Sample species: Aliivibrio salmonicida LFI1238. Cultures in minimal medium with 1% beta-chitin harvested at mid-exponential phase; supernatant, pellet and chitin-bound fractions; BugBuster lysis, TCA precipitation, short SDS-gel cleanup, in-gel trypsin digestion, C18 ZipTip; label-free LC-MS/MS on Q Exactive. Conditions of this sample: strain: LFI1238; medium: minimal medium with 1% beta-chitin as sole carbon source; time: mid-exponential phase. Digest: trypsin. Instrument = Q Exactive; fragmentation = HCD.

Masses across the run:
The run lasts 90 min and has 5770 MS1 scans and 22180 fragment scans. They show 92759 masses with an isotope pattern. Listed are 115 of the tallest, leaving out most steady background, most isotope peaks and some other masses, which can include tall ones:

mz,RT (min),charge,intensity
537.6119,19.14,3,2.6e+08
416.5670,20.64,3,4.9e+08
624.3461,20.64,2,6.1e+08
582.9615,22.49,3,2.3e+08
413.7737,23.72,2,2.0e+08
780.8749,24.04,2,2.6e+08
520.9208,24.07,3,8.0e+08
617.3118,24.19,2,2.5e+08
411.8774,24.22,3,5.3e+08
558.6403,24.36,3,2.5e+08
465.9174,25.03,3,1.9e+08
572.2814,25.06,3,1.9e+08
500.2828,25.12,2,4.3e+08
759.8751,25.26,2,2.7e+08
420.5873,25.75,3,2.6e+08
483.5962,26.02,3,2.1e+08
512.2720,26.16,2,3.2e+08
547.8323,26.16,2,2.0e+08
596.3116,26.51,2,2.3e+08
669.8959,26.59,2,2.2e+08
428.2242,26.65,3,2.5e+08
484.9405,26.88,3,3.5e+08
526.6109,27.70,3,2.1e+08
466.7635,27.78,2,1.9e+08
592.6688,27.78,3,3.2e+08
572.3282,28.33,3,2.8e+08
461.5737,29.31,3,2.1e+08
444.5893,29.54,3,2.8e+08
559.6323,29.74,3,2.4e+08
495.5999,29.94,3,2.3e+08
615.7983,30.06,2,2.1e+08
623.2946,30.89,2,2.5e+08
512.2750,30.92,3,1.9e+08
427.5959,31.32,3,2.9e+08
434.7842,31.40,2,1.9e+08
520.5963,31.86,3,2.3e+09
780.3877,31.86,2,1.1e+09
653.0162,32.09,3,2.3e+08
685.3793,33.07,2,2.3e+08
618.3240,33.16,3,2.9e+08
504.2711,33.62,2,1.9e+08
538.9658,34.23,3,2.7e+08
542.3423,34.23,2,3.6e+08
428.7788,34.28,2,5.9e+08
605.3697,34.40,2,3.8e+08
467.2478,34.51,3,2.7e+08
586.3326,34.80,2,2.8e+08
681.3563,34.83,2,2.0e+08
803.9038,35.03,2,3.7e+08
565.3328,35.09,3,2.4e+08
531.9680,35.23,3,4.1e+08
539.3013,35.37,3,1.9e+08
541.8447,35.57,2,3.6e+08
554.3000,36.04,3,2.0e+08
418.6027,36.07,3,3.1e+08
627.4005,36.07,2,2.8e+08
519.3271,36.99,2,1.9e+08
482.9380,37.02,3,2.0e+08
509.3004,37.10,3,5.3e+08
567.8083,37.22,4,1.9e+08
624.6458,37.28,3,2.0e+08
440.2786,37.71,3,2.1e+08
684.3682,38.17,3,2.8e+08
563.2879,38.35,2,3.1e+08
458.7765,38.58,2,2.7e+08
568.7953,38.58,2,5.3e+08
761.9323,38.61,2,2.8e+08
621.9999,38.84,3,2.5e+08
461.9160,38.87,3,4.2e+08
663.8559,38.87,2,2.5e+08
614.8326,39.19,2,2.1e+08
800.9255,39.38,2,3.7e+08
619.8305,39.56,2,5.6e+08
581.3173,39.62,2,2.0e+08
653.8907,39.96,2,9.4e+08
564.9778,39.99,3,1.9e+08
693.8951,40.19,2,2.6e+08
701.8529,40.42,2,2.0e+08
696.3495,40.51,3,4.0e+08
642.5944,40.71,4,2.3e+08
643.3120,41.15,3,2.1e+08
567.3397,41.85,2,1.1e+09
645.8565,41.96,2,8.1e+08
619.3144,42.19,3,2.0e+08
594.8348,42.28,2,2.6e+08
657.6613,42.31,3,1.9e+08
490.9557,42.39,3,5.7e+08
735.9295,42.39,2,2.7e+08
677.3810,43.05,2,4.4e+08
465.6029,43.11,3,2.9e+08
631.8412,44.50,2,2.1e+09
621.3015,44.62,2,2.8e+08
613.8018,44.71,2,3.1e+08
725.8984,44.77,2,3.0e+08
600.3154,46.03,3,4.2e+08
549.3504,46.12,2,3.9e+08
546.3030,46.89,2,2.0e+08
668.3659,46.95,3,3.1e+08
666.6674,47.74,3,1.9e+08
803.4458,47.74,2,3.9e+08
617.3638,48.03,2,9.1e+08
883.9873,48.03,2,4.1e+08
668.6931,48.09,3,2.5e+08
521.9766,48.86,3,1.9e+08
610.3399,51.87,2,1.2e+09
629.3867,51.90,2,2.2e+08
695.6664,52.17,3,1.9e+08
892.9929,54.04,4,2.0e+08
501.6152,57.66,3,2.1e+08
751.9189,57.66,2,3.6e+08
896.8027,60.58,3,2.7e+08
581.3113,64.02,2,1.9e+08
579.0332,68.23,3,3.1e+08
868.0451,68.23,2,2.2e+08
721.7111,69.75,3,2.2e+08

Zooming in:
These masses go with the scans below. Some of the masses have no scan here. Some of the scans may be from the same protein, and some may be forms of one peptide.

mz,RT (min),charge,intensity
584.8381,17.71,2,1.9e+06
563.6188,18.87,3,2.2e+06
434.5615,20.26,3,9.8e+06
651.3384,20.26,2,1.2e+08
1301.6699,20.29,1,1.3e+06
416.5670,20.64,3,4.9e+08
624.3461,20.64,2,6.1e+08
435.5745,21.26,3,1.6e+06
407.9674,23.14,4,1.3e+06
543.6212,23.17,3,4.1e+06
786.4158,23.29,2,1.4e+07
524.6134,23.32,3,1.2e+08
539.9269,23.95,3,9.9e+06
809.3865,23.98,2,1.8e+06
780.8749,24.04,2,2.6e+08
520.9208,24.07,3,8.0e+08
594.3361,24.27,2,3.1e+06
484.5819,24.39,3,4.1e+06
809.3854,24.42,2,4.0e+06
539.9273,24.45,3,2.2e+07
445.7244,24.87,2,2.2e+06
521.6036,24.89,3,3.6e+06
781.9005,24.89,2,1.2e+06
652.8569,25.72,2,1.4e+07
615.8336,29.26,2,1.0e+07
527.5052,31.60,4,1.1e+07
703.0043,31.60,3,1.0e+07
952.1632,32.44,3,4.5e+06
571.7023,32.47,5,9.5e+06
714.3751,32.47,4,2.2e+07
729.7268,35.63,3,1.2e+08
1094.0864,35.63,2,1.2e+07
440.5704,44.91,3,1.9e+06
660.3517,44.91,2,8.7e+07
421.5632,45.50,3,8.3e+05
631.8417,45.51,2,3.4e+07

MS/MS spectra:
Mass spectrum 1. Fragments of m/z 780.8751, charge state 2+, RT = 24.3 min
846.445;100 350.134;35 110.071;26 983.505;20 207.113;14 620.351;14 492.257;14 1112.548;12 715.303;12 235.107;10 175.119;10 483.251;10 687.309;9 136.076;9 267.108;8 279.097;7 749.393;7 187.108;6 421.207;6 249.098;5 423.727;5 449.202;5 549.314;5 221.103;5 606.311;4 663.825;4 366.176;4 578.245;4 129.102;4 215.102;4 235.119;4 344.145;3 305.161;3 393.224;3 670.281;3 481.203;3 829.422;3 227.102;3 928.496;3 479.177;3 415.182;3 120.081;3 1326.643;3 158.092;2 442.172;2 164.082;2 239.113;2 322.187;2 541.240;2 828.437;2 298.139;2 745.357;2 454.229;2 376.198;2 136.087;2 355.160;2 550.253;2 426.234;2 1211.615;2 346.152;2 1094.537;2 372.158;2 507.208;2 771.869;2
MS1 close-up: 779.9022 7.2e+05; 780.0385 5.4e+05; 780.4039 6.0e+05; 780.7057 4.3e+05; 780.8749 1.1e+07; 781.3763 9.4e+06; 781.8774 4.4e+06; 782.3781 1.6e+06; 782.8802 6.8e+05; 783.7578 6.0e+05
Likeliest peptide: AYDVEHPEAGVAFR
Estimated confidence: 99%
Peaks accounted for: {"y8": 846.445, "b3": 350.134, "H immonium": 110.071, "y9": 983.505, "a2": 207.113, "y6": 620.351, "y9 2+": 492.257, "y10": 1112.548, "b6": 715.303, "b2": 235.107, "y1": 175.119, "y9-H2O 2+": 483.251, "a6": 687.309, "Y immonium": 136.076, "int. EH": 267.108, "int. YD": 279.097, "y7": 749.393, "int. DV-CO": 187.108, "a4": 421.207, "int. EH-H2O": 249.098, "y8 2+": 423.727, "b4": 449.202, "y5": 549.314, "y11 2+": 606.311, "y12 2+": 663.825, "int. VEH": 366.176, "b5": 578.245, "int. DV": 215.102, "int. HP": 235.119, "int. DVE": 344.145, "y2-NH3": 305.161, "y3": 393.224, "int. DVEH": 481.203, "y8-NH3": 829.422, "int. PE": 227.102, "F immonium": 120.081, "y12": 1326.643, "y1-NH3": 158.092, "int. EH-CO": 239.113, "y2": 322.187, "y8-H2O": 828.437, "int. PEA": 298.139, "y13 2+": 745.357, "int. PEAGV": 454.229, "y3-NH3": 376.198, "int. PEAG": 355.160, "a5": 550.253, "y11": 1211.615, "y10-H2O": 1094.537, "int. YDVE": 507.208, "precursor-H2O 2+": 771.869}

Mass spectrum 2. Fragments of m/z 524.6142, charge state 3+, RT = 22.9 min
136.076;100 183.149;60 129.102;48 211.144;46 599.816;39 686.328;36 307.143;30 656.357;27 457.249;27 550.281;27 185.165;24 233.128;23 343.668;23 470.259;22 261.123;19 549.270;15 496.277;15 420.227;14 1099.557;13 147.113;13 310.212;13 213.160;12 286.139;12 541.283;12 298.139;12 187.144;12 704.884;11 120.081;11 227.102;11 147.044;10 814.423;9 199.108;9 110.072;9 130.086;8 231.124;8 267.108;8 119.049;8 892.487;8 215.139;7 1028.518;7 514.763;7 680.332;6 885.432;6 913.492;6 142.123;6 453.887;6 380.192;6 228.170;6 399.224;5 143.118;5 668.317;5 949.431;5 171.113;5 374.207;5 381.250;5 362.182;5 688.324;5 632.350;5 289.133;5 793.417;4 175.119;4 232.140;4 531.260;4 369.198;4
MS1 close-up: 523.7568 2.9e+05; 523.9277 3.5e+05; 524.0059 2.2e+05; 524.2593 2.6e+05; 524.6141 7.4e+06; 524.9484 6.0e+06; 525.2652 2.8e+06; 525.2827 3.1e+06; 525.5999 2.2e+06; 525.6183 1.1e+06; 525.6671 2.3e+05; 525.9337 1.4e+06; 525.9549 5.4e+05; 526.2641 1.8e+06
Likeliest peptide: YPLVADVKHEIC(cam)K
Estimated confidence: 99%
Peaks accounted for: {"Y immonium": 136.076, "int. PL-CO": 183.149, "y1-H2O": 129.102, "int. PL": 211.144, "y10 2+": 599.816, "y5": 686.328, "y2": 307.143, "y11 2+": 656.357, "y7 2+": 457.249, "y9 2+": 550.281, "int. LV-CO": 185.165, "a2": 233.128, "y5 2+": 343.668, "y12 3+": 470.259, "b2": 261.123, "y4": 549.270, "int. PLVAD": 496.277, "y3": 420.227, "y9": 1099.557, "y1": 147.113, "int. PLV": 310.212, "int. LV": 213.160, "int. VAD": 286.139, "y12 2+": 704.884, "y6": 814.423, "H immonium": 110.072, "y1-NH3": 130.086, "int. HE": 267.108, "y8": 1028.518, "y8 2+": 514.763, "y7": 913.492, "int. HEI": 380.192, "int. VK": 228.170, "int. LVAD": 399.224, "int. VA-CO": 143.118, "y5-H2O": 668.317, "int. VA": 171.113, "b3": 374.207, "int. PLVA": 381.250, "int. HEI-H2O": 362.182, "y2-H2O": 289.133, "y4-H2O": 531.260}

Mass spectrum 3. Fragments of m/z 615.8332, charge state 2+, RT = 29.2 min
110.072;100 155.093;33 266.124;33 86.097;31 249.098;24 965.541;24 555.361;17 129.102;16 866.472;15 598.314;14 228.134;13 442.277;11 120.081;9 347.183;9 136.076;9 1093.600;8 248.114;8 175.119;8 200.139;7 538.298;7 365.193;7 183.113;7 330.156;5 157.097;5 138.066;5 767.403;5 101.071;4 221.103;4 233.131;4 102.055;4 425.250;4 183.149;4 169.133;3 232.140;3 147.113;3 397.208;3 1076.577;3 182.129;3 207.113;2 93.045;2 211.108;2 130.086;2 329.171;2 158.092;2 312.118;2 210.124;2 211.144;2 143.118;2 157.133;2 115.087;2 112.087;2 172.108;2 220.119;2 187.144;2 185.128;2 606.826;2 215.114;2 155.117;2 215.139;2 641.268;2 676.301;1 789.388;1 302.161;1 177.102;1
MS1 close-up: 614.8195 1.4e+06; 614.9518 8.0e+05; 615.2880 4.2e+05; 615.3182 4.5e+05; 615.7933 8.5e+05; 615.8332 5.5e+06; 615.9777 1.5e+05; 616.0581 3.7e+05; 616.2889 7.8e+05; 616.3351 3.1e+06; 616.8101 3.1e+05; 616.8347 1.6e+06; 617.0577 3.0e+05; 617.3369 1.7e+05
Likeliest peptide: HQVVN(-nh3)DLPLGR
Estimated confidence: 75%
Peaks accounted for: {"H immonium": 110.072, "b2": 266.124, "L/I immonium": 86.097, "b2-NH3": 249.098, "y9": 965.541, "y5": 555.361, "y8": 866.472, "int. QV": 228.134, "y4": 442.277, "b3-H2O": 347.183, "y10": 1093.600, "b2-H2O": 248.114, "y1": 175.119, "int. QV-CO": 200.139, "y10-H2O 2+": 538.298, "b3": 365.193, "y7": 767.403, "Q immonium": 101.071, "y4-NH3": 425.250, "int. LP-CO": 183.149, "y2": 232.140, "y10-NH3": 1076.577, "y1-NH3": 158.092, "int. VN(-nh3)D": 312.118, "int. LP": 211.144, "R-NH3 immonium": 112.087, "precursor-H2O 2+": 606.826, "y2-NH3": 215.114, "b6": 676.301, "b7": 789.388}

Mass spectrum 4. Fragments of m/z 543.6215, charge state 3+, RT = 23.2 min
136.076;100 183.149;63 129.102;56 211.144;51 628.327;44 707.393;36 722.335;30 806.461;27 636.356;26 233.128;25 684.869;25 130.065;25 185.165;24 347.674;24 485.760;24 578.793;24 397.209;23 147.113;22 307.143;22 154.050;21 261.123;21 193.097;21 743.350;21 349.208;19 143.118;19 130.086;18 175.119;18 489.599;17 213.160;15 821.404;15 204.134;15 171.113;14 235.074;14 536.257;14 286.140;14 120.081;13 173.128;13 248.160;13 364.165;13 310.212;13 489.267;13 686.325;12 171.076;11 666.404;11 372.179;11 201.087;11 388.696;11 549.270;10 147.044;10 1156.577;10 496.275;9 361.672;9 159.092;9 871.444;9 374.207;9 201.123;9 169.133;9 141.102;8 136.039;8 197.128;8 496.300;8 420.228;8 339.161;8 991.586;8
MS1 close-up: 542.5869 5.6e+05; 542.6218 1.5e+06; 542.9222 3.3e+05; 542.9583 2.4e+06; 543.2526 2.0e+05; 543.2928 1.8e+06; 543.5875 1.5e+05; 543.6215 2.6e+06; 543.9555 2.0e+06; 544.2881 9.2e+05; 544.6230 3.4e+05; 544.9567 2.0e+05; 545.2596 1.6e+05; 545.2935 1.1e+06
Relative to scan 2, the neutral mass is about 57.02 Da heavier. Shared peaks include that scan's b2, b3, y1, y2, y3 and y4. Moved by the same mass, divided by the ion's charge: scan 2's y5 to 743.350, y5 2+ to 372.179, y6 to 871.444, y7 2+ to 485.760, y9 to 1156.577.
Likeliest peptide: YPLVADVKH(cam)EIC(cam)K
Estimated confidence: 70%
Peaks accounted for: {"Y immonium": 136.076, "y1-H2O": 129.102, "y10 2+": 628.327, "a2": 233.128, "y11 2+": 684.869, "y7 2+": 485.760, "y9 2+": 578.793, "y1": 147.113, "y2": 307.143, "b2": 261.123, "y5": 743.350, "y1-NH3": 130.086, "y12 3+ isotope": 489.599, "int. VAD": 286.140, "int. PLV": 310.212, "y12 3+": 489.267, "y5 2+": 372.179, "y4": 549.270, "y9": 1156.577, "int. PLVAD": 496.275, "y6": 871.444, "b3": 374.207, "y3": 420.228}

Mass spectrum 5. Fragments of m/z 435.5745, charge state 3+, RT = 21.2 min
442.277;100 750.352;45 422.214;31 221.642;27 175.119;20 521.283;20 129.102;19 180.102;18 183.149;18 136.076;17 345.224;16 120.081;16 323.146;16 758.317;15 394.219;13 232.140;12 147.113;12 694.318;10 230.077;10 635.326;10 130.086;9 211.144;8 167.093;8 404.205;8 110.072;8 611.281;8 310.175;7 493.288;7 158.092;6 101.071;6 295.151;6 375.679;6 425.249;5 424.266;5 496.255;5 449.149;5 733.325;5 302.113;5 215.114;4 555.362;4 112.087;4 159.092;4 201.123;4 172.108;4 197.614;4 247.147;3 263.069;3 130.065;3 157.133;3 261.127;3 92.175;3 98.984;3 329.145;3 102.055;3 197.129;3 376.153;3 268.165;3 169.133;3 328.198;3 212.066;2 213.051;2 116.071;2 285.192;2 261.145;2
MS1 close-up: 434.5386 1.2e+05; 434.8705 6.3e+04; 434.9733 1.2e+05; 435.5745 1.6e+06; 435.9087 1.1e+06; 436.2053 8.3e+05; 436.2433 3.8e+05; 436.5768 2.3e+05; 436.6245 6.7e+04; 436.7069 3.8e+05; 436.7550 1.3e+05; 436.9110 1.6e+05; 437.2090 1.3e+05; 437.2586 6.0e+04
Likeliest peptide: (cam)-HQVVNDLPLGR
Estimated confidence: 45%
Other candidates: H(cam)QVVNDLPLGR (25%)
Too few site-determining ions to place the modification firmly.
Peaks accounted for (first sequence): {"y4": 442.277, "b6": 750.352, "b3": 422.214, "y4 2+": 221.642, "y1": 175.119, "b4": 521.283, "int. LP-CO": 183.149, "y3": 345.224, "b2": 323.146, "a3": 394.219, "y2": 232.140, "int. ND": 230.077, "b5": 635.326, "int. LP": 211.144, "a1": 167.093, "b3-H2O": 404.205, "H immonium": 110.072, "a4": 493.288, "y1-NH3": 158.092, "Q immonium": 101.071, "a2": 295.151, "b6 2+": 375.679, "y4-NH3": 425.249, "y4-H2O": 424.266, "b6-NH3": 733.325, "y2-NH3": 215.114, "y5": 555.362, "R-NH3 immonium": 112.087, "int. VND": 329.145, "int. PLG": 268.165, "y3-NH3": 328.198, "b4 2+": 261.145}

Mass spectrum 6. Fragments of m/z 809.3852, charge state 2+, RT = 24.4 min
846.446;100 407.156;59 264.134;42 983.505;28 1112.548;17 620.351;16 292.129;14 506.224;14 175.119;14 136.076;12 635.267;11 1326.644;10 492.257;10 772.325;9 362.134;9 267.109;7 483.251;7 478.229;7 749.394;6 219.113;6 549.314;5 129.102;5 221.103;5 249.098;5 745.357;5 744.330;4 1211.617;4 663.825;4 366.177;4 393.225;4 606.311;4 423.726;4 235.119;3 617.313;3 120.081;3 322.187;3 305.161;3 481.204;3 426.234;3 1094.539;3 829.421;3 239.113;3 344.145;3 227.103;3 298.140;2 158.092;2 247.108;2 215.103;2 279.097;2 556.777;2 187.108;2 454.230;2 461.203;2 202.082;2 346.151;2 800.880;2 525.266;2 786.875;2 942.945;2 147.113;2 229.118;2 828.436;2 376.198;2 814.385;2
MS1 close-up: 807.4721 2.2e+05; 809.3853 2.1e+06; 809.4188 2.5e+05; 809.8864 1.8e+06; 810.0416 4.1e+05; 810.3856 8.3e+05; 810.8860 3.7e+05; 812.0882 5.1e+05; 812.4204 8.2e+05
Compared with scan 1, this peptide measures about 57.02 Da heavier. Recurring here: scan 1's y9, y9 2+, y10, y11, y11 2+, y12, y12 2+ and y13 2+. Shifted by that mass: scan 1's b2 to 292.129, b3 to 407.156, b4 to 506.224, b5 to 635.267, b6 to 772.325.
Likeliest peptide: (cam)-AYDVEHPEAGVAFR
Estimated confidence: 90%
Peaks accounted for: {"y8": 846.446, "b3": 407.156, "a2": 264.134, "y9": 983.505, "y10": 1112.548, "y6": 620.351, "b2": 292.129, "b4": 506.224, "y1": 175.119, "Y immonium": 136.076, "b5": 635.267, "y12": 1326.644, "y9 2+": 492.257, "b6": 772.325, "int. EH": 267.109, "y9-H2O 2+": 483.251, "a4": 478.229, "y7": 749.394, "int. AF": 219.113, "y5": 549.314, "int. EH-H2O": 249.098, "y13 2+": 745.357, "a6": 744.330, "y11": 1211.617, "y12 2+": 663.825, "int. VEH": 366.177, "y3": 393.225, "y11 2+": 606.311, "y8 2+": 423.726, "int. HP": 235.119, "F immonium": 120.081, "y2": 322.187, "y2-NH3": 305.161, "int. DVEH": 481.204, "y10-H2O": 1094.539, "y8-NH3": 829.421, "int. EH-CO": 239.113, "int. DVE": 344.145, "int. PE": 227.103, "int. PEA": 298.140, "y1-NH3": 158.092, "int. DV": 215.103, "int. YD": 279.097, "y10 2+": 556.777, "int. DV-CO": 187.108, "int. PEAGV": 454.230, "precursor-NH3 2+": 800.880, "int. PEAGVA": 525.266, "int. VE": 229.118, "y8-H2O": 828.436, "y3-NH3": 376.198}

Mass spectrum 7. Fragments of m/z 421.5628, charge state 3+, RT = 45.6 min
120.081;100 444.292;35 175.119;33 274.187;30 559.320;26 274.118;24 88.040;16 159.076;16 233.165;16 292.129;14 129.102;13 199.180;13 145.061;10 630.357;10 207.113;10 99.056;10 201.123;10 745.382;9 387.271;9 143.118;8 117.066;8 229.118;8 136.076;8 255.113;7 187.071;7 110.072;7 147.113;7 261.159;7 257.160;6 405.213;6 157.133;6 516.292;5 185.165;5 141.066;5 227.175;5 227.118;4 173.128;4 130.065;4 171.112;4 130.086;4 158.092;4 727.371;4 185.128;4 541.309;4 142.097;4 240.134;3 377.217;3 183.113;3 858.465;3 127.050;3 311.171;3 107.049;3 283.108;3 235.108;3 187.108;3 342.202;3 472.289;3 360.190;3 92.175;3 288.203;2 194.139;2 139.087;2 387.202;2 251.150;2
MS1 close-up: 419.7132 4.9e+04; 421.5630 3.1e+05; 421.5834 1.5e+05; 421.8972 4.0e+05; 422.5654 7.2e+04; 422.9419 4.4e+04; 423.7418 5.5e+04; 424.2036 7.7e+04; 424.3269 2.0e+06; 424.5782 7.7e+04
Likeliest peptide: GSFLIDADGLVR
Estimated confidence: 99%
Peaks accounted for: {"F immonium": 120.081, "y4": 444.292, "y1": 175.119, "y2": 274.187, "y5": 559.320, "b3-H2O": 274.118, "D immonium": 88.040, "int. DA-CO": 159.076, "int. FL-CO": 233.165, "b3": 292.129, "int. LI-CO": 199.180, "b2": 145.061, "y6": 630.357, "int. SF-CO": 207.113, "int. ID-CO": 201.123, "y7": 745.382, "y3": 387.271, "int. GL-CO": 143.118, "a2": 117.066, "int. ID": 229.118, "int. DA": 187.071, "int. FL": 261.159, "y2-NH3": 257.160, "b4": 405.213, "int. LI": 227.175, "int. GL": 171.112, "y1-NH3": 158.092, "y7-H2O": 727.371, "y5-H2O": 541.309, "a4": 377.217, "y8": 858.465, "b2-H2O": 127.050, "int. SF": 235.108, "int. LID": 342.202, "y3 2+": 194.139, "b4-H2O": 387.202}

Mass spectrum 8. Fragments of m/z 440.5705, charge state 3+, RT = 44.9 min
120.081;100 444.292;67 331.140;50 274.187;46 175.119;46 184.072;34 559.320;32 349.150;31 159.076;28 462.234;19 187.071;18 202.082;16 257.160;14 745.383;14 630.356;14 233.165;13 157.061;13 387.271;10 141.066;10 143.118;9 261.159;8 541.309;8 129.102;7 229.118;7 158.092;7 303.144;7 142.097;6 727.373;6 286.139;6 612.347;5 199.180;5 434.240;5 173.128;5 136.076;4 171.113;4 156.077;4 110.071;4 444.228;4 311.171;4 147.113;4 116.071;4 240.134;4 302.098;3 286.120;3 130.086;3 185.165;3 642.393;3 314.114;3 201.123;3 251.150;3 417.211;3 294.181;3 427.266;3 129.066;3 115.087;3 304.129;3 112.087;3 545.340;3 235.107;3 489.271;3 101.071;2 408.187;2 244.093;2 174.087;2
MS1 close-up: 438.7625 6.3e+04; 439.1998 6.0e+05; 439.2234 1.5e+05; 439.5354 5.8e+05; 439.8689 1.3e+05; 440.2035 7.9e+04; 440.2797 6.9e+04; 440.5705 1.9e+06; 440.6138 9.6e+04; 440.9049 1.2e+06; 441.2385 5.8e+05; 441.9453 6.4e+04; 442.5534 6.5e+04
Relative to scan 7, the neutral mass is about 57.02 Da heavier. Recurring here: scan 7's y1, y2, y3, y4, y5, y6 and y7. Shifted by that mass: scan 7's b2 to 202.082, b3 to 349.150, b4 to 462.234.
Likeliest peptide: (cam)-GSFLIDADGLVR
Estimated confidence: 75%
Peaks accounted for: {"F immonium": 120.081, "y4": 444.292, "b3-H2O": 331.140, "y2": 274.187, "y1": 175.119, "b2-H2O": 184.072, "y5": 559.320, "b3": 349.150, "int. DA-CO": 159.076, "b4": 462.234, "int. DA": 187.071, "b2": 202.082, "y2-NH3": 257.160, "y7": 745.383, "y6": 630.356, "int. FL-CO": 233.165, "y3": 387.271, "int. GL-CO": 143.118, "int. FL": 261.159, "y5-H2O": 541.309, "int. ID": 229.118, "y1-NH3": 158.092, "y7-H2O": 727.373, "int. DGL": 286.139, "y6-H2O": 612.347, "a4": 434.240, "int. GL": 171.113, "b4-H2O": 444.228, "int. DAD": 302.098, "int. ID-CO": 201.123, "y4-NH3": 427.266, "R-NH3 immonium": 112.087, "int. SF": 235.107, "int. FLID": 489.271, "int. ADG": 244.093, "a2": 174.087}

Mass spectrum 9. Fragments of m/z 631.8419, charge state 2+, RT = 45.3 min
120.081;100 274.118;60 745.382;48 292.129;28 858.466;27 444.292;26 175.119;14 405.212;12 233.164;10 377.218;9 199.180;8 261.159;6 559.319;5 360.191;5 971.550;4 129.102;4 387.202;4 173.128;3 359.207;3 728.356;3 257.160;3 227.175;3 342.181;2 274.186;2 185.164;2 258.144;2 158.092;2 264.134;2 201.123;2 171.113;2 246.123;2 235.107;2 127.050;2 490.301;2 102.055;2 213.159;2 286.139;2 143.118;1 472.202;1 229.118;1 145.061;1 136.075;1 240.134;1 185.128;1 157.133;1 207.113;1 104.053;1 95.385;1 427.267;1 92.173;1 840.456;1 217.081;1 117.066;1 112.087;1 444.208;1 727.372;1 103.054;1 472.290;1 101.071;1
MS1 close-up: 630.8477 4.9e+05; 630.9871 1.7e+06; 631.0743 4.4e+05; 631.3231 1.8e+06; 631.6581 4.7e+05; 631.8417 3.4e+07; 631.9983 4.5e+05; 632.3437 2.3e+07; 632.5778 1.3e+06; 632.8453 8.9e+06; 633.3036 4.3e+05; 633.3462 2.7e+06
Same neutral mass as scan 7, at another charge and at about the same time. Recurring here: that scan's b3, b4, y1, y2, y4, y5, y7 and y8.
Likeliest peptide: GSFLIDADGLVR
Estimated confidence: 99%
Peaks accounted for: {"F immonium": 120.081, "b3-H2O": 274.118, "y7": 745.382, "b3": 292.129, "y8": 858.466, "y4": 444.292, "y1": 175.119, "b4": 405.212, "int. FL-CO": 233.164, "a4": 377.218, "int. LI-CO": 199.180, "int. FL": 261.159, "y5": 559.319, "y9": 971.550, "b4-H2O": 387.202, "y7-NH3": 728.356, "y2-NH3": 257.160, "int. LI": 227.175, "y2": 274.186, "int. LV-CO": 185.164, "y1-NH3": 158.092, "a3": 264.134, "int. ID-CO": 201.123, "int. GL": 171.113, "int. SF": 235.107, "b2-H2O": 127.050, "int. LV": 213.159, "int. DGL": 286.139, "int. GL-CO": 143.118, "int. ID": 229.118, "b2": 145.061, "int. SF-CO": 207.113, "y4-NH3": 427.267, "y8-H2O": 840.456, "a2": 117.066, "R-NH3 immonium": 112.087, "y7-H2O": 727.372}

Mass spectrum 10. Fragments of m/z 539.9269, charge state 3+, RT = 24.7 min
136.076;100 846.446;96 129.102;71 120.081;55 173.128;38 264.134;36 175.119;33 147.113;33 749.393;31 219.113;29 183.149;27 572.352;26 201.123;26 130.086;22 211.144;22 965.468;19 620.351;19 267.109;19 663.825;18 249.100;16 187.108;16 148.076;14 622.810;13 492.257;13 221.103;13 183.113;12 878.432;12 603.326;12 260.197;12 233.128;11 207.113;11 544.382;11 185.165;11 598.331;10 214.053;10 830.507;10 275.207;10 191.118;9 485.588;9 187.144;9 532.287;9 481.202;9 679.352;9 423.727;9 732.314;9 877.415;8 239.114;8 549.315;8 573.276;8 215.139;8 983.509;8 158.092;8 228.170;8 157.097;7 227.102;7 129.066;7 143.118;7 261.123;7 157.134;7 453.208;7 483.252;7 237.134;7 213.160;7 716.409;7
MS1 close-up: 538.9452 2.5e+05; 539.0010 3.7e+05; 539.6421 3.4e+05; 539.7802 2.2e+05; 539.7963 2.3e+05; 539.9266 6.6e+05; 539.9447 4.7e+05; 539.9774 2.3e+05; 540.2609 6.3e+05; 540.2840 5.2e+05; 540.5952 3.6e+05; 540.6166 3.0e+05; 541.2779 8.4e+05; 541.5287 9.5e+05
The same neutral mass as scan 6, in a different charge state and at about the same time. Shared peaks include scan 6's y5, y6, y7, y8, y8 2+, y9, y9 2+ and y12 2+.
Likeliest peptide: (cam)-AYDVEHPEAGVAFR
Estimated confidence: 85%
Peaks accounted for: {"Y immonium": 136.076, "y8": 846.446, "int. GV-CO": 129.102, "F immonium": 120.081, "a2": 264.134, "y1": 175.119, "y7": 749.393, "int. AF": 219.113, "y6": 620.351, "int. EH": 267.109, "y12 2+": 663.825, "int. EH-H2O": 249.100, "y9 2+": 492.257, "y6-NH3": 603.326, "int. AF-CO": 191.118, "y5-NH3": 532.287, "int. DVEH": 481.202, "y8 2+": 423.727, "int. EH-CO": 239.114, "y5": 549.315, "y9": 983.509, "y1-NH3": 158.092, "int. GV": 157.097, "int. PE": 227.102, "b1": 129.066, "y9-H2O 2+": 483.252}

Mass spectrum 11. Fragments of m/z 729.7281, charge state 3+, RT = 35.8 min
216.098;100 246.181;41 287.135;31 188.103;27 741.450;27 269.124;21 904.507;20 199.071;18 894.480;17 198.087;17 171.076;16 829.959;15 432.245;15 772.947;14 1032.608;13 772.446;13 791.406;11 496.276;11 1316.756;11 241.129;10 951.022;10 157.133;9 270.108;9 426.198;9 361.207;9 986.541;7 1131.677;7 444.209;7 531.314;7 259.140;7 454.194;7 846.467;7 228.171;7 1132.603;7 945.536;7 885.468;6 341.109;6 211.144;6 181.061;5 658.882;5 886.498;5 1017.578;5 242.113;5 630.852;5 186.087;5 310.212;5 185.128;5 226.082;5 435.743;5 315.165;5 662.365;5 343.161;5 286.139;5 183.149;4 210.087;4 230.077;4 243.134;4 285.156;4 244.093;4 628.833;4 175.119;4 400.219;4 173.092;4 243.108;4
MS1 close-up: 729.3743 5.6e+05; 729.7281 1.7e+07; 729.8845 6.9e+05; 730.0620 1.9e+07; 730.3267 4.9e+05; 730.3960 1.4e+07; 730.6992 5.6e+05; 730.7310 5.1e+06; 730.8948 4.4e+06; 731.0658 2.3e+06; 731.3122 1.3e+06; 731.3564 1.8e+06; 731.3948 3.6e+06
Likeliest peptide: NTAIEDGGIGQVKYPLVADVK
Estimated confidence: 99%
Peaks accounted for: {"b2": 216.098, "y2": 246.181, "b3": 287.135, "a2": 188.103, "y7": 741.450, "b3-H2O": 269.124, "y8": 904.507, "b2-NH3": 199.071, "y17 2+": 894.480, "b2-H2O": 198.087, "y16 2+": 829.959, "y4": 432.245, "y15 2+ isotope": 772.947, "y9": 1032.608, "y15 2+": 772.446, "int. PLVAD": 496.276, "y12": 1316.756, "y18 2+": 951.022, "int. AI-CO": 157.133, "b3-NH3": 270.108, "y3": 361.207, "y19 2+": 986.541, "y10": 1131.677, "y5": 531.314, "a3": 259.140, "y2-H2O": 228.171, "y17-H2O 2+": 885.468, "int. PL": 211.144, "y12 2+": 658.882, "y8-H2O": 886.498, "int. GQ": 186.087, "int. PLV": 310.212, "int. AI": 185.128, "int. DGGI": 343.161, "int. VAD": 286.139, "int. PL-CO": 183.149, "int. DGG": 230.077, "int. IE": 243.134, "int. GQV": 285.156, "b4": 400.219, "int. TA": 173.092}

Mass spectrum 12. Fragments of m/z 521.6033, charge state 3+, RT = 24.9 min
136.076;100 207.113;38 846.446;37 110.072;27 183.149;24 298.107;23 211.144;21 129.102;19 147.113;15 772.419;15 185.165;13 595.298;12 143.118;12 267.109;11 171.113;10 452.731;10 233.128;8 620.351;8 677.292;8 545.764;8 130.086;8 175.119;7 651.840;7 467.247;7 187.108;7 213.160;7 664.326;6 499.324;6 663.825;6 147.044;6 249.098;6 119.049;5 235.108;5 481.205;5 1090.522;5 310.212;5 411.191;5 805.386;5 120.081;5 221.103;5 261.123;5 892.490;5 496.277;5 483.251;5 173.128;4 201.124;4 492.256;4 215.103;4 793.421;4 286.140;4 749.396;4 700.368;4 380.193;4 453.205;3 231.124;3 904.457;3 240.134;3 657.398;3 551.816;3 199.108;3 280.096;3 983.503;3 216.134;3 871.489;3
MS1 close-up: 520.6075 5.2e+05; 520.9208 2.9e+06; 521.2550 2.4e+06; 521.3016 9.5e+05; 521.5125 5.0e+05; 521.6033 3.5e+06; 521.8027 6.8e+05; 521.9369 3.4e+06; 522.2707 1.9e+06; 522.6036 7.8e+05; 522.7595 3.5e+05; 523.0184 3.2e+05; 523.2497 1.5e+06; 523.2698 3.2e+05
Against scan 2, the neutral mass is about 9.03 Da lighter. The peaks in common include scan 2's b2 and y1. Shifted by that mass: scan 2's y2 to 298.107, y3 to 411.191, y5 to 677.292, y6 to 805.386, y7 to 904.457.
Likeliest peptide: YPLVADVKHEIC(triox)K
Estimated confidence: 90%
Peaks accounted for: {"Y immonium": 136.076, "H immonium": 110.072, "int. PL-CO": 183.149, "y2": 298.107, "int. PL": 211.144, "y1-H2O": 129.102, "y1": 147.113, "int. LV-CO": 185.165, "y10 2+": 595.298, "int. VA-CO": 143.118, "int. HE": 267.109, "int. VA": 171.113, "y7 2+": 452.731, "a2": 233.128, "y5": 677.292, "y9 2+": 545.764, "y1-NH3": 130.086, "y11 2+": 651.840, "y12 3+": 467.247, "int. DV-CO": 187.108, "int. LV": 213.160, "int. HE-H2O": 249.098, "y9": 1090.522, "int. PLV": 310.212, "y3": 411.191, "y6": 805.386, "b2": 261.123, "int. PLVAD": 496.277, "int. DV": 215.103, "int. VAD": 286.140, "y12 2+": 700.368, "int. HEI": 380.193, "y7": 904.457, "y2-H2O": 280.096}

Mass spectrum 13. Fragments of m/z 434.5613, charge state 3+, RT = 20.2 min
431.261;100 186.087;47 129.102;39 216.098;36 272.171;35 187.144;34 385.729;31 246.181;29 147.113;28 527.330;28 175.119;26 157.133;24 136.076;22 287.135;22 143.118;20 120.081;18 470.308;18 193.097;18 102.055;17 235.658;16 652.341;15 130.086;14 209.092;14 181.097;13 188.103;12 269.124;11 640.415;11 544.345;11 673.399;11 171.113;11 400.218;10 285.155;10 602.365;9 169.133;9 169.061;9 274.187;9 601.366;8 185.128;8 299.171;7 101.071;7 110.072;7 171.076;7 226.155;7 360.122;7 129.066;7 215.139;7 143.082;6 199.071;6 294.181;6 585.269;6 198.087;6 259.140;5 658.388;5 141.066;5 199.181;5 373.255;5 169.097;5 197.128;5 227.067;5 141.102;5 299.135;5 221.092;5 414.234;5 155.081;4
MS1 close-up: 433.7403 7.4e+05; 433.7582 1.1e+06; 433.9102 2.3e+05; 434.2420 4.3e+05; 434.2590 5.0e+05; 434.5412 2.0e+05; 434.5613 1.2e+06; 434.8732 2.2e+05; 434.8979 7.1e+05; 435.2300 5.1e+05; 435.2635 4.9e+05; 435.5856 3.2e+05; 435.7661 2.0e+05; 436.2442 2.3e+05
Against scan 11, this peptide measures about 885.50 Da lighter. The peaks in common include scan 11's b2, b3, b4 and y2. Moved by the same mass: that scan's y9 to 147.113 (y1 here), y12 to 431.261 (y4 here).
Likeliest peptide: NTAIEDGGIGQVK
Estimated confidence: 99%
Peaks accounted for: {"y4": 431.261, "y1-H2O": 129.102, "b2": 216.098, "y2": 246.181, "y1": 147.113, "b3": 287.135, "E immonium": 102.055, "y1-NH3": 130.086, "a2": 188.103, "b3-H2O": 269.124, "y5": 544.345, "b4": 400.218, "int. GQV": 285.155, "y6": 601.366, "int. IGQ": 299.171, "Q immonium": 101.071, "b2-NH3": 199.071, "b2-H2O": 198.087, "a3": 259.140, "y7": 658.388, "y4-NH3": 414.234}

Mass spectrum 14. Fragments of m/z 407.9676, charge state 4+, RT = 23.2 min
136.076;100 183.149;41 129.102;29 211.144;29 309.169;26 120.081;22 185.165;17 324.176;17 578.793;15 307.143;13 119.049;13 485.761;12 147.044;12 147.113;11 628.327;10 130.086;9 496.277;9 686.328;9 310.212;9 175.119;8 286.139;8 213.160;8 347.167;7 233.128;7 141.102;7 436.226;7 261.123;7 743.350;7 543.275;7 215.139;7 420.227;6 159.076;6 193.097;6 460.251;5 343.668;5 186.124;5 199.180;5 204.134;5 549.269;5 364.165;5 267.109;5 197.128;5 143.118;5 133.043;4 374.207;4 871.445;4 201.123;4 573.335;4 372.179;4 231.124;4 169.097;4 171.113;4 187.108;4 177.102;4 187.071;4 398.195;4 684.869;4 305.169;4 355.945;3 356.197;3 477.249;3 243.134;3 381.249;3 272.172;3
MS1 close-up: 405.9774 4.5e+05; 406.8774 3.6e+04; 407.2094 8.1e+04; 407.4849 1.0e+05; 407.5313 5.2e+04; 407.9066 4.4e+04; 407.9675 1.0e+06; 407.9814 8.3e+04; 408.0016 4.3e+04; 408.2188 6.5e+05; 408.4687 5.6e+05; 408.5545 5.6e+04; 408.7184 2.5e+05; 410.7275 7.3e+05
Likeliest peptide: YPLVADVK(cam)HEIC(cam)K
Estimated confidence: 40%
Other candidates: YPLVADVKH(cam)EIC(cam)K (35%)
Too few site-determining ions to place the modification firmly.
Peaks accounted for (first sequence): {"Y immonium": 136.076, "int. PL-CO": 183.149, "y1-H2O": 129.102, "int. PL": 211.144, "int. LV-CO": 185.165, "y7 3+": 324.176, "y9 2+": 578.793, "y2": 307.143, "y7 2+": 485.761, "y1": 147.113, "y10 2+": 628.327, "y1-NH3": 130.086, "int. PLVAD": 496.277, "y5": 686.328, "int. PLV": 310.212, "int. VAD": 286.139, "int. LV": 213.160, "a2": 233.128, "y6 2+": 436.226, "b2": 261.123, "y8 2+": 543.275, "int. EI-CO": 215.139, "y3": 420.227, "int. AD-CO": 159.076, "y5 2+": 343.668, "y4": 549.269, "int. HE": 267.109, "int. VA-CO": 143.118, "C(cam) immonium": 133.043, "b3": 374.207, "y6": 871.445, "int. VA": 171.113, "int. AD": 187.071, "y11 2+": 684.869, "b3-H2O": 356.197, "y7-NH3 2+": 477.249, "int. EI": 243.134, "int. PLVA": 381.249}

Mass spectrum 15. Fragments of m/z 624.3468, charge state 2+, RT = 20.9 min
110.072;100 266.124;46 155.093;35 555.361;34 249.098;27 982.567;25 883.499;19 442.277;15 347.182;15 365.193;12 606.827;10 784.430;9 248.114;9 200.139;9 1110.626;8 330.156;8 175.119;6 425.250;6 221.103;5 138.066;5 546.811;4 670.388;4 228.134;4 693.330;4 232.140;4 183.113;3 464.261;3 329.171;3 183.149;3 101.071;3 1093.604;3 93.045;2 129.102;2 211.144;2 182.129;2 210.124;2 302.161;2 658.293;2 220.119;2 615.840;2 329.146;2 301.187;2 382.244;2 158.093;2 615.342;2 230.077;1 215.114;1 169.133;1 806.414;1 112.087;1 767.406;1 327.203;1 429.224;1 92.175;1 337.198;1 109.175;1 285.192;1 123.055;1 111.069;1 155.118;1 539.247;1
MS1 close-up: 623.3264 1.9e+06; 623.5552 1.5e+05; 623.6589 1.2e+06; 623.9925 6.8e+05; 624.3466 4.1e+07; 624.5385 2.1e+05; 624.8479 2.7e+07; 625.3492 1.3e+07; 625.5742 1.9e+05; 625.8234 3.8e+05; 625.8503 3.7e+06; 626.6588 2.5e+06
Likeliest peptide: HQVVNDLPLGR
Estimated confidence: 99%
Peaks accounted for: {"H immonium": 110.072, "b2": 266.124, "y5": 555.361, "b2-NH3": 249.098, "y9": 982.567, "y8": 883.499, "y4": 442.277, "b3-H2O": 347.182, "b3": 365.193, "y7": 784.430, "b2-H2O": 248.114, "int. QV-CO": 200.139, "y10": 1110.626, "y1": 175.119, "y4-NH3": 425.250, "y10-H2O 2+": 546.811, "y6": 670.388, "int. QV": 228.134, "b6": 693.330, "y2": 232.140, "b4": 464.261, "int. LP-CO": 183.149, "Q immonium": 101.071, "y10-NH3": 1093.604, "int. LP": 211.144, "precursor-H2O 2+ isotope": 615.840, "int. VND": 329.146, "y1-NH3": 158.093, "precursor-H2O 2+": 615.342, "int. ND": 230.077, "y2-NH3": 215.114, "b7": 806.414, "R-NH3 immonium": 112.087, "y7-NH3": 767.406, "int. QVV": 327.203, "a3": 337.198}

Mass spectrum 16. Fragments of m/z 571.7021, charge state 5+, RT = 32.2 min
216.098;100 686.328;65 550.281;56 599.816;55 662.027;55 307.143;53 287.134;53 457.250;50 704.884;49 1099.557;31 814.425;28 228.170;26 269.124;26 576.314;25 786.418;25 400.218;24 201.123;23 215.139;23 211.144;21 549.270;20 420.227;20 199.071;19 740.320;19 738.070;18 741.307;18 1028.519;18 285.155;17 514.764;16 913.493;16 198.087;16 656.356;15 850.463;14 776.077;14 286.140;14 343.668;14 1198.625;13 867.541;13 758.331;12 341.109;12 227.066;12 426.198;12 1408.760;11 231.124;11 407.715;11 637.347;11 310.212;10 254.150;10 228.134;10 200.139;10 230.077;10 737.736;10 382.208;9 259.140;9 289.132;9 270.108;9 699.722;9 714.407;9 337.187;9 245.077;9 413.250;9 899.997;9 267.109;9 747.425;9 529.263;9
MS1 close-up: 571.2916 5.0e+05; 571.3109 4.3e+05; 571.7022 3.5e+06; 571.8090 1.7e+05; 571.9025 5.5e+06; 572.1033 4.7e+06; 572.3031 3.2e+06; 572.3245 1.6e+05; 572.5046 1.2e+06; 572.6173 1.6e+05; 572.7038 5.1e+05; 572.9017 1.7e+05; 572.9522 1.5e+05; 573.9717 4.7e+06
Against scan 11, the neutral mass is about 667.31 Da heavier. The peaks in common include that scan's b2, b3 and b4. Shifted by that mass: scan 11's y2 to 913.493 (y7 here), y3 to 1028.519 (y8 here), y4 to 1099.557 (y9 here), y5 to 1198.625 (y10 here), y7 to 1408.760 (y12 here).
Likeliest peptide: NTAIEDGGIGQVKYPLVADVKHEIC(cam)K
Estimated confidence: 99%
Peaks accounted for: {"b2": 216.098, "y5": 686.328, "y9 2+": 550.281, "y10 2+": 599.816, "y17 3+": 662.027, "y2": 307.143, "b3": 287.134, "y7 2+": 457.250, "y12 2+": 704.884, "y9": 1099.557, "y6": 814.425, "int. VK": 228.170, "b3-H2O": 269.124, "y13 2+": 786.418, "b4": 400.218, "int. PL": 211.144, "y4": 549.270, "y3": 420.227, "b2-NH3": 199.071, "b8-H2O": 740.320, "y20 3+ isotope": 738.070, "b8-NH3": 741.307, "y8": 1028.519, "int. GQV": 285.155, "y8 2+": 514.764, "y7": 913.493, "b2-H2O": 198.087, "y11 2+": 656.356, "y14 2+": 850.463, "y21 3+": 776.077, "int. VAD": 286.140, "y5 2+": 343.668, "y10": 1198.625, "b8": 758.331, "int. ED-H2O": 227.066, "y12": 1408.760, "y6 2+": 407.715, "int. PLV": 310.212, "int. QV": 228.134, "int. QV-CO": 200.139, "int. DGG": 230.077, "y20 3+": 737.736, "b4-H2O": 382.208, "a3": 259.140, "y2-H2O": 289.132, "b3-NH3": 270.108, "y18 3+": 699.722, "int. ED": 245.077, "int. GQVK": 413.250, "y15 2+": 899.997, "int. HE": 267.109, "b5": 529.263}

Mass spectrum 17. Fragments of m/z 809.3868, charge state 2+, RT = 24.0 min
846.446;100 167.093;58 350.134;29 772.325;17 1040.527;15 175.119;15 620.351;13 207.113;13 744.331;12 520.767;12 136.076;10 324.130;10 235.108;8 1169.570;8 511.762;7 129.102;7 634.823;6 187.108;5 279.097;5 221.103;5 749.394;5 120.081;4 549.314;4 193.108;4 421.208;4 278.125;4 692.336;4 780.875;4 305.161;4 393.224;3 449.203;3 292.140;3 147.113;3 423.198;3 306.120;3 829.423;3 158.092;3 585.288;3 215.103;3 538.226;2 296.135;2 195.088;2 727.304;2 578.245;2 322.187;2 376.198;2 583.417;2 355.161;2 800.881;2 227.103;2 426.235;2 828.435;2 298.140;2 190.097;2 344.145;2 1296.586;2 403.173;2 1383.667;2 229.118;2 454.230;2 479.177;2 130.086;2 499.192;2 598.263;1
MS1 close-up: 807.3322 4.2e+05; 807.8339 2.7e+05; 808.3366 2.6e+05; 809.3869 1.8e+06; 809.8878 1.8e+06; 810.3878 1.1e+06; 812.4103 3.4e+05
Same neutral mass as scan 10, in a different charge state. A modification may sit on another residue here, which would move the fragments between the two sites. The peaks in common include that scan's y1, y5, y6, y7 and y8.
Likeliest peptide: AYDVEH(cam)PEAGVAFR
Estimated confidence: 90%
Peaks accounted for: {"y8": 846.446, "b3": 350.134, "b6": 772.325, "y9": 1040.527, "y1": 175.119, "y6": 620.351, "a2": 207.113, "a6": 744.331, "y9 2+": 520.767, "Y immonium": 136.076, "int. EH(cam)": 324.130, "b2": 235.108, "y10": 1169.570, "y9-H2O 2+": 511.762, "y11 2+": 634.823, "int. DV-CO": 187.108, "int. YD": 279.097, "y7": 749.394, "F immonium": 120.081, "y5": 549.314, "a4": 421.208, "y12 2+": 692.336, "y2-NH3": 305.161, "y3": 393.224, "b4": 449.203, "int. H(cam)P": 292.140, "int. VEH(cam)": 423.198, "int. EH(cam)-H2O": 306.120, "y8-NH3": 829.423, "y1-NH3": 158.092, "y10 2+": 585.288, "int. DV": 215.103, "int. DVEH(cam)": 538.226, "int. EH(cam)-CO": 296.135, "b5": 578.245, "y2": 322.187, "y3-NH3": 376.198, "int. PEAG": 355.161, "int. PE": 227.103, "y8-H2O": 828.435, "int. PEA": 298.140, "int. DVE": 344.145, "b12": 1296.586, "y12": 1383.667, "int. VE": 229.118, "int. PEAGV": 454.230}

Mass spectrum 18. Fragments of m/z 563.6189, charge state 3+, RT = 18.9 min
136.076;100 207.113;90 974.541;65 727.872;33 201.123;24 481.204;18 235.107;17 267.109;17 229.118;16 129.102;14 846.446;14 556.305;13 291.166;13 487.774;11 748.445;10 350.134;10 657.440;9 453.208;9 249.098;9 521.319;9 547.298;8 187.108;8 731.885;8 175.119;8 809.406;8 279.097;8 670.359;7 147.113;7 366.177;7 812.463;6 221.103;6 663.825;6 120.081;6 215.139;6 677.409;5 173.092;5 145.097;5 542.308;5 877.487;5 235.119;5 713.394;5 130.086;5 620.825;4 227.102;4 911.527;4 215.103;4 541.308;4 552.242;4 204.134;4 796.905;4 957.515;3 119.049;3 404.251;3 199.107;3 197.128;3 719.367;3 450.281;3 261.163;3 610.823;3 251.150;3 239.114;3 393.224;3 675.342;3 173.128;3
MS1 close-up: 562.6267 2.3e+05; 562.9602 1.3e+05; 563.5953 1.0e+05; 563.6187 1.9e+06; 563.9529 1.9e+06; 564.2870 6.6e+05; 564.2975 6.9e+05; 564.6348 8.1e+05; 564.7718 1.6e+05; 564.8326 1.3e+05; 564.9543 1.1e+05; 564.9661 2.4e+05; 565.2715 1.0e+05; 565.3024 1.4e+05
Likeliest peptide: not identified

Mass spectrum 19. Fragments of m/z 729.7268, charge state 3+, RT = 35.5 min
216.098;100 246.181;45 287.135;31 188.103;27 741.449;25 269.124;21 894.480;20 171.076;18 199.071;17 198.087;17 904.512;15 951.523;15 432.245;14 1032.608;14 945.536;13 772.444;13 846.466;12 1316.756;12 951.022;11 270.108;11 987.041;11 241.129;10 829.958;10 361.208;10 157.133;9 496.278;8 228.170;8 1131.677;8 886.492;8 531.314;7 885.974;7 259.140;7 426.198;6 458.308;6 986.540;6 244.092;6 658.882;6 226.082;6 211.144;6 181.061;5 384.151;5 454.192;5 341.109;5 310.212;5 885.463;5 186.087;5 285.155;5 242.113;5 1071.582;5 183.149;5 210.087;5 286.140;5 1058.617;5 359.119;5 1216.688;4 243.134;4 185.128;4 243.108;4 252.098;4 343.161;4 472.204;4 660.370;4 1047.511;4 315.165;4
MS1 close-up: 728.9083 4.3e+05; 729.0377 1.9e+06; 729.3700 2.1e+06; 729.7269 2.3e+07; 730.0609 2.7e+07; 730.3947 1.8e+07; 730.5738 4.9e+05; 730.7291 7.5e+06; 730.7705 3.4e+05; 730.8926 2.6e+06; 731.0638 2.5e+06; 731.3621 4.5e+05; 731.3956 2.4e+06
The same precursor as scan 11 and at about the same time. The peaks in common include scan 11's y10, y12, y12 2+, y15 2+, y16 2+, y17 2+, y18 2+ and y19 2+.
Likeliest peptide: NTAIEDGGIGQVKYPLVADVK
Estimated confidence: 99%
Peaks accounted for: {"b2": 216.098, "y2": 246.181, "b3": 287.135, "a2": 188.103, "y7": 741.449, "b3-H2O": 269.124, "y17 2+": 894.480, "b2-NH3": 199.071, "b2-H2O": 198.087, "y8": 904.512, "y18 2+ isotope": 951.523, "y4": 432.245, "y9": 1032.608, "y15 2+": 772.444, "y12": 1316.756, "y18 2+": 951.022, "b3-NH3": 270.108, "y19 2+ isotope": 987.041, "y16 2+": 829.958, "y3": 361.208, "int. AI-CO": 157.133, "int. PLVAD": 496.278, "y2-H2O": 228.170, "y10": 1131.677, "y5": 531.314, "y17-NH3 2+": 885.974, "a3": 259.140, "y19 2+": 986.540, "y12 2+": 658.882, "int. PL": 211.144, "int. PLV": 310.212, "int. GQ": 186.087, "int. GQV": 285.155, "int. PL-CO": 183.149, "int. VAD": 286.140, "int. EDGG": 359.119, "int. IE": 243.134, "int. AI": 185.128, "int. DGGI": 343.161}
Probable second peptide in the scan: NEGTIVSVSDGIIR, 2+, precursor 730.39. Ions: b2 244.092, y4 458.308, y6 660.370, y8 846.466, y9 945.536, y10 1058.617, y12 1216.688

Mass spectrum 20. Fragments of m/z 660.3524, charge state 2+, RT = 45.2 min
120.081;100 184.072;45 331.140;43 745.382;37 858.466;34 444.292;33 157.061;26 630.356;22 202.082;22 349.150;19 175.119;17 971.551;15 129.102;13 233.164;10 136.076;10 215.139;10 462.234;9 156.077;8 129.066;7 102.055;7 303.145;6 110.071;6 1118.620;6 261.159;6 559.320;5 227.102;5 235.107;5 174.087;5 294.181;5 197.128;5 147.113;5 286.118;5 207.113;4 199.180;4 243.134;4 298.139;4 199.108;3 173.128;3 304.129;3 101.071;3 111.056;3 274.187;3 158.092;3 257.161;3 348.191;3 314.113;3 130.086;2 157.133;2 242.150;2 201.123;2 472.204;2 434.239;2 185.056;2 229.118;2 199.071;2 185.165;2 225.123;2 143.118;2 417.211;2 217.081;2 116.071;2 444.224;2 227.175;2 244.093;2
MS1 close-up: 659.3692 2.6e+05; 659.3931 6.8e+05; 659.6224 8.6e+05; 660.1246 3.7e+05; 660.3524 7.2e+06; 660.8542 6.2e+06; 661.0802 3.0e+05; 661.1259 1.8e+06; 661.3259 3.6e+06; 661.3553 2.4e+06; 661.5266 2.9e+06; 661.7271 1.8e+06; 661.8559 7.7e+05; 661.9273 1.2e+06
Relative to scan 9, the neutral mass is about 57.02 Da heavier. Recurring here: that scan's y1, y2, y4, y5, y7, y8 and y9. Moved by the same mass: that scan's b2 to 202.082, b3 to 349.150, b4 to 462.234.
Likeliest peptide: (cam)-GSFLIDADGLVR
Estimated confidence: 70%
Peaks accounted for: {"F immonium": 120.081, "b2-H2O": 184.072, "b3-H2O": 331.140, "y7": 745.382, "y8": 858.466, "y4": 444.292, "y6": 630.356, "b2": 202.082, "b3": 349.150, "y1": 175.119, "y9": 971.551, "int. FL-CO": 233.164, "b4": 462.234, "y10": 1118.620, "int. FL": 261.159, "y5": 559.320, "int. SF": 235.107, "a2": 174.087, "int. SF-CO": 207.113, "int. LI-CO": 199.180, "y2": 274.187, "y1-NH3": 158.092, "y2-NH3": 257.161, "int. SFL": 348.191, "int. ID-CO": 201.123, "a4": 434.239, "int. ID": 229.118, "b4-H2O": 444.224, "int. LI": 227.175, "int. ADG": 244.093}

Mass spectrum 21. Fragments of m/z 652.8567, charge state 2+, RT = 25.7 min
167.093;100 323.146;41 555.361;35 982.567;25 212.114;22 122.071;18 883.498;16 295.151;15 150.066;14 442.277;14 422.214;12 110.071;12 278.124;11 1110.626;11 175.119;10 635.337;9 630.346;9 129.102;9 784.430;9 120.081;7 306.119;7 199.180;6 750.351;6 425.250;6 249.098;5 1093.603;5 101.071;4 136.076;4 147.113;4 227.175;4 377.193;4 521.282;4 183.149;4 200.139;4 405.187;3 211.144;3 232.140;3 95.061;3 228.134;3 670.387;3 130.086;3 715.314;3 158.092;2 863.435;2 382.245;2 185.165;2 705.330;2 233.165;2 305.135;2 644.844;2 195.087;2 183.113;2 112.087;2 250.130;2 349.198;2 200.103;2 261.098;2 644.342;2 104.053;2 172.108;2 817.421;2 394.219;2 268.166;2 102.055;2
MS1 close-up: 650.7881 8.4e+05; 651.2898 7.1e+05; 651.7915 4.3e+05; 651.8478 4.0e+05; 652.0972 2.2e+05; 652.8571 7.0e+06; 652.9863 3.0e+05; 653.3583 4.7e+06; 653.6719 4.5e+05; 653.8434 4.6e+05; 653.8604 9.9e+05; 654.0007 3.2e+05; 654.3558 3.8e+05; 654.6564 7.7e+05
Against scan 15, this peptide measures about 57.02 Da heavier. The peaks in common include that scan's y2, y4, y5, y6, y7, y8, y9 and y10. Moved by the same mass: that scan's b2 to 323.146, b3 to 422.214, b4 to 521.282, b6 to 750.351, b7 to 863.435.
Likeliest peptide: (cam)-HQVVNDLPLGR
Estimated confidence: 60%
Other candidates: H(cam)QVVNDLPLGR (30%)
Too few site-determining ions to place the modification firmly.
Peaks accounted for (first sequence): {"a1": 167.093, "b2": 323.146, "y5": 555.361, "y9": 982.567, "y8": 883.498, "a2": 295.151, "y4": 442.277, "b3": 422.214, "H immonium": 110.071, "y10": 1110.626, "y1": 175.119, "y7": 784.430, "b2-NH3": 306.119, "b6": 750.351, "y4-NH3": 425.250, "y10-NH3": 1093.603, "Q immonium": 101.071, "b4": 521.282, "int. LP-CO": 183.149, "int. QV-CO": 200.139, "b3-NH3": 405.187, "int. LP": 211.144, "y2": 232.140, "int. QV": 228.134, "y6": 670.387, "y1-NH3": 158.092, "b7": 863.435, "b2-H2O": 305.135, "precursor-NH3 2+ isotope": 644.844, "b1": 195.087, "R-NH3 immonium": 112.087, "precursor-NH3 2+": 644.342, "a3": 394.219, "int. PLG": 268.166}

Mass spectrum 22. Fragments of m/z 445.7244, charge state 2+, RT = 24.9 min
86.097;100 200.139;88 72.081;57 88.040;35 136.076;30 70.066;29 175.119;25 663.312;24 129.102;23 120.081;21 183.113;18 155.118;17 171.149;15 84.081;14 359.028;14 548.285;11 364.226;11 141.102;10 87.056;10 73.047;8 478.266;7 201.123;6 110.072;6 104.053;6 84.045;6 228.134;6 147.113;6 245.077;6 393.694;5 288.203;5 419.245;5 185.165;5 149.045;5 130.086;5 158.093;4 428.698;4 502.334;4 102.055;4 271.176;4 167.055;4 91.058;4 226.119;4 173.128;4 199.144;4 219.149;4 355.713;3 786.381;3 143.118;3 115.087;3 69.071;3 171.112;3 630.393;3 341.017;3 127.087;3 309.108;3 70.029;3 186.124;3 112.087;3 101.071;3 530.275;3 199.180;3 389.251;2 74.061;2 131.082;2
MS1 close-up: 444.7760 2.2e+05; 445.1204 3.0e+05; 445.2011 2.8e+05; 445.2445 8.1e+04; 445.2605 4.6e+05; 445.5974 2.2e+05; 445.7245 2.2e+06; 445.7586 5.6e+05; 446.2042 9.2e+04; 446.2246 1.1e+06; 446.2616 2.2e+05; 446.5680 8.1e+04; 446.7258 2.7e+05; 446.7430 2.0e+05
Likeliest peptide: NIDEMLR
Estimated confidence: 99%
Peaks accounted for: {"L/I immonium": 86.097, "a2": 200.139, "D immonium": 88.040, "y1": 175.119, "y5": 663.312, "y4": 548.285, "a1": 87.056, "M immonium": 104.053, "E-H2O immonium": 84.045, "b2": 228.134, "y2": 288.203, "y3": 419.245, "y1-NH3": 158.093, "E immonium": 102.055, "y2-NH3": 271.176, "R-NH3 immonium": 112.087, "y4-H2O": 530.275}

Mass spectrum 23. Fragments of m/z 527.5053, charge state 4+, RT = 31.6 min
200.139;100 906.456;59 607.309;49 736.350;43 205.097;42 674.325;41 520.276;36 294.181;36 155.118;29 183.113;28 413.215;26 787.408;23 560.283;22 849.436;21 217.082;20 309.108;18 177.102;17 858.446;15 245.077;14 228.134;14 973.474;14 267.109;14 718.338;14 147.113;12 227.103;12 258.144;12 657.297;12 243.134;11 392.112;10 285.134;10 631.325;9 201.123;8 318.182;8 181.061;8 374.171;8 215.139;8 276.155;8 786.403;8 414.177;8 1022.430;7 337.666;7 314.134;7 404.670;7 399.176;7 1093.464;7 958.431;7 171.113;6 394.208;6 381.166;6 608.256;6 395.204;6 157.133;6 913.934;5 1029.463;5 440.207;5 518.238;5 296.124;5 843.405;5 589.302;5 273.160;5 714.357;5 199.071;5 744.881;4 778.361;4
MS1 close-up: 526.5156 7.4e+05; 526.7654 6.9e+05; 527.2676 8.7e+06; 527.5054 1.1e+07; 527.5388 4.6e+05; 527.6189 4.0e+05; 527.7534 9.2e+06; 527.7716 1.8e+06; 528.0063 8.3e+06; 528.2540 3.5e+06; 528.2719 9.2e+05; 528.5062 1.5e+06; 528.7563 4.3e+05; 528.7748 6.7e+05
Likeliest peptide: NIDEM(ox)LRM(ox)VDALNFHEK
Estimated confidence: 99%
Peaks accounted for: {"a2": 200.139, "y5": 674.325, "y3": 413.215, "y6": 787.408, "y4": 560.283, "y7": 858.446, "b2": 228.134, "y8": 973.474, "y1": 147.113, "y2-H2O": 258.144, "y5-NH3": 657.297, "int. DEM(ox)": 392.112, "y2": 276.155, "int. FHE": 414.177, "y5 2+": 337.666, "int. NFH": 399.176, "y6 2+": 394.208, "y3-H2O": 395.204, "b8 2+": 518.238, "y12 2+": 744.881}

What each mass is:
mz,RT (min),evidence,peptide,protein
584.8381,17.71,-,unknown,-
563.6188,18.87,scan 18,unknown,-
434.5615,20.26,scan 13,NTAIEDGGIGQVK,Thioredoxin peroxidase (B6EK71)
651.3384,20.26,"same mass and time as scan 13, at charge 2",NTAIEDGGIGQVK,Thioredoxin peroxidase (B6EK71)
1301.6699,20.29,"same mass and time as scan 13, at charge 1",NTAIEDGGIGQVK,Thioredoxin peroxidase (B6EK71)
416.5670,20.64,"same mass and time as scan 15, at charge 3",HQVVNDLPLGR,Thioredoxin peroxidase (B6EK71)
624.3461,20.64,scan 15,HQVVNDLPLGR,Thioredoxin peroxidase (B6EK71)
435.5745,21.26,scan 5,(cam)-HQVVNDLPLGR (only a guess),"Thioredoxin peroxidase (B6EK71), if the peptide is right"
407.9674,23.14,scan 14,YPLVADVK(cam)HEIC(cam)K (only a guess),"Thioredoxin peroxidase (B6EK71), if the peptide is right"
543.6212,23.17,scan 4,YPLVADVKH(cam)EIC(cam)K (uncertain),"Thioredoxin peroxidase (B6EK71), if the peptide is right"
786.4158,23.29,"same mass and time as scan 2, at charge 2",YPLVADVKHEIC(cam)K,Thioredoxin peroxidase (B6EK71)
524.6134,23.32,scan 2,YPLVADVKHEIC(cam)K,Thioredoxin peroxidase (B6EK71)
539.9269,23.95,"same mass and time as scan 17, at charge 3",AYDVEH(cam)PEAGVAFR,Thioredoxin peroxidase (B6EK71)
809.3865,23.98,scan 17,AYDVEH(cam)PEAGVAFR,Thioredoxin peroxidase (B6EK71)
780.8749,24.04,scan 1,AYDVEHPEAGVAFR,Thioredoxin peroxidase (B6EK71)
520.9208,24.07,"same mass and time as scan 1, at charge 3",AYDVEHPEAGVAFR,Thioredoxin peroxidase (B6EK71)
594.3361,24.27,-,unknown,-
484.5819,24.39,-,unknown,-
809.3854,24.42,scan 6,(cam)-AYDVEHPEAGVAFR,Thioredoxin peroxidase (B6EK71)
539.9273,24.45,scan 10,(cam)-AYDVEHPEAGVAFR,Thioredoxin peroxidase (B6EK71)
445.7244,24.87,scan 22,NIDEMLR,Thioredoxin peroxidase (B6EK71)
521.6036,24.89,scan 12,YPLVADVKHEIC(triox)K,Thioredoxin peroxidase (B6EK71)
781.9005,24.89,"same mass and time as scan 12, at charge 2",YPLVADVKHEIC(triox)K,Thioredoxin peroxidase (B6EK71)
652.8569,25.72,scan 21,(cam)-HQVVNDLPLGR (site uncertain),Thioredoxin peroxidase (B6EK71)
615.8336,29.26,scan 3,HQVVN(-nh3)DLPLGR (uncertain),"Thioredoxin peroxidase (B6EK71), if the peptide is right"
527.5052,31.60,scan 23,NIDEM(ox)LRM(ox)VDALNFHEK,Thioredoxin peroxidase (B6EK71)
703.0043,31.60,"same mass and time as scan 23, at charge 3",NIDEM(ox)LRM(ox)VDALNFHEK,Thioredoxin peroxidase (B6EK71)
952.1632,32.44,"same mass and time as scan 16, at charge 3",NTAIEDGGIGQVKYPLVADVKHEIC(cam)K,Thioredoxin peroxidase (B6EK71)
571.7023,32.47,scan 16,NTAIEDGGIGQVKYPLVADVKHEIC(cam)K,Thioredoxin peroxidase (B6EK71)
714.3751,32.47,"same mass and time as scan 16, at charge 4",NTAIEDGGIGQVKYPLVADVKHEIC(cam)K,Thioredoxin peroxidase (B6EK71)
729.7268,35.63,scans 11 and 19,NTAIEDGGIGQVKYPLVADVK,Thioredoxin peroxidase (B6EK71)
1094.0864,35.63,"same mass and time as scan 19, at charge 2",NTAIEDGGIGQVKYPLVADVK,Thioredoxin peroxidase (B6EK71)
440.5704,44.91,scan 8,(cam)-GSFLIDADGLVR (uncertain),"Thioredoxin peroxidase (B6EK71), if the peptide is right"
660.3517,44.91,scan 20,(cam)-GSFLIDADGLVR (uncertain),"Thioredoxin peroxidase (B6EK71), if the peptide is right"
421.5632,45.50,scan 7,GSFLIDADGLVR,Thioredoxin peroxidase (B6EK71)
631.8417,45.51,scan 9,GSFLIDADGLVR,Thioredoxin peroxidase (B6EK71)

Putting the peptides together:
- Scans 1, 2, 6, 7, 9, 10, 11, 12, 13, 15, 16, 17, 19, 21, 22 and 23: 9 peptides of Thioredoxin peroxidase (VSAL_I2441, B6EK71). These scans cover residues 87-166 of its 202 residues. Scans 3, 4, 5, 8, 14 and 20 may belong here too.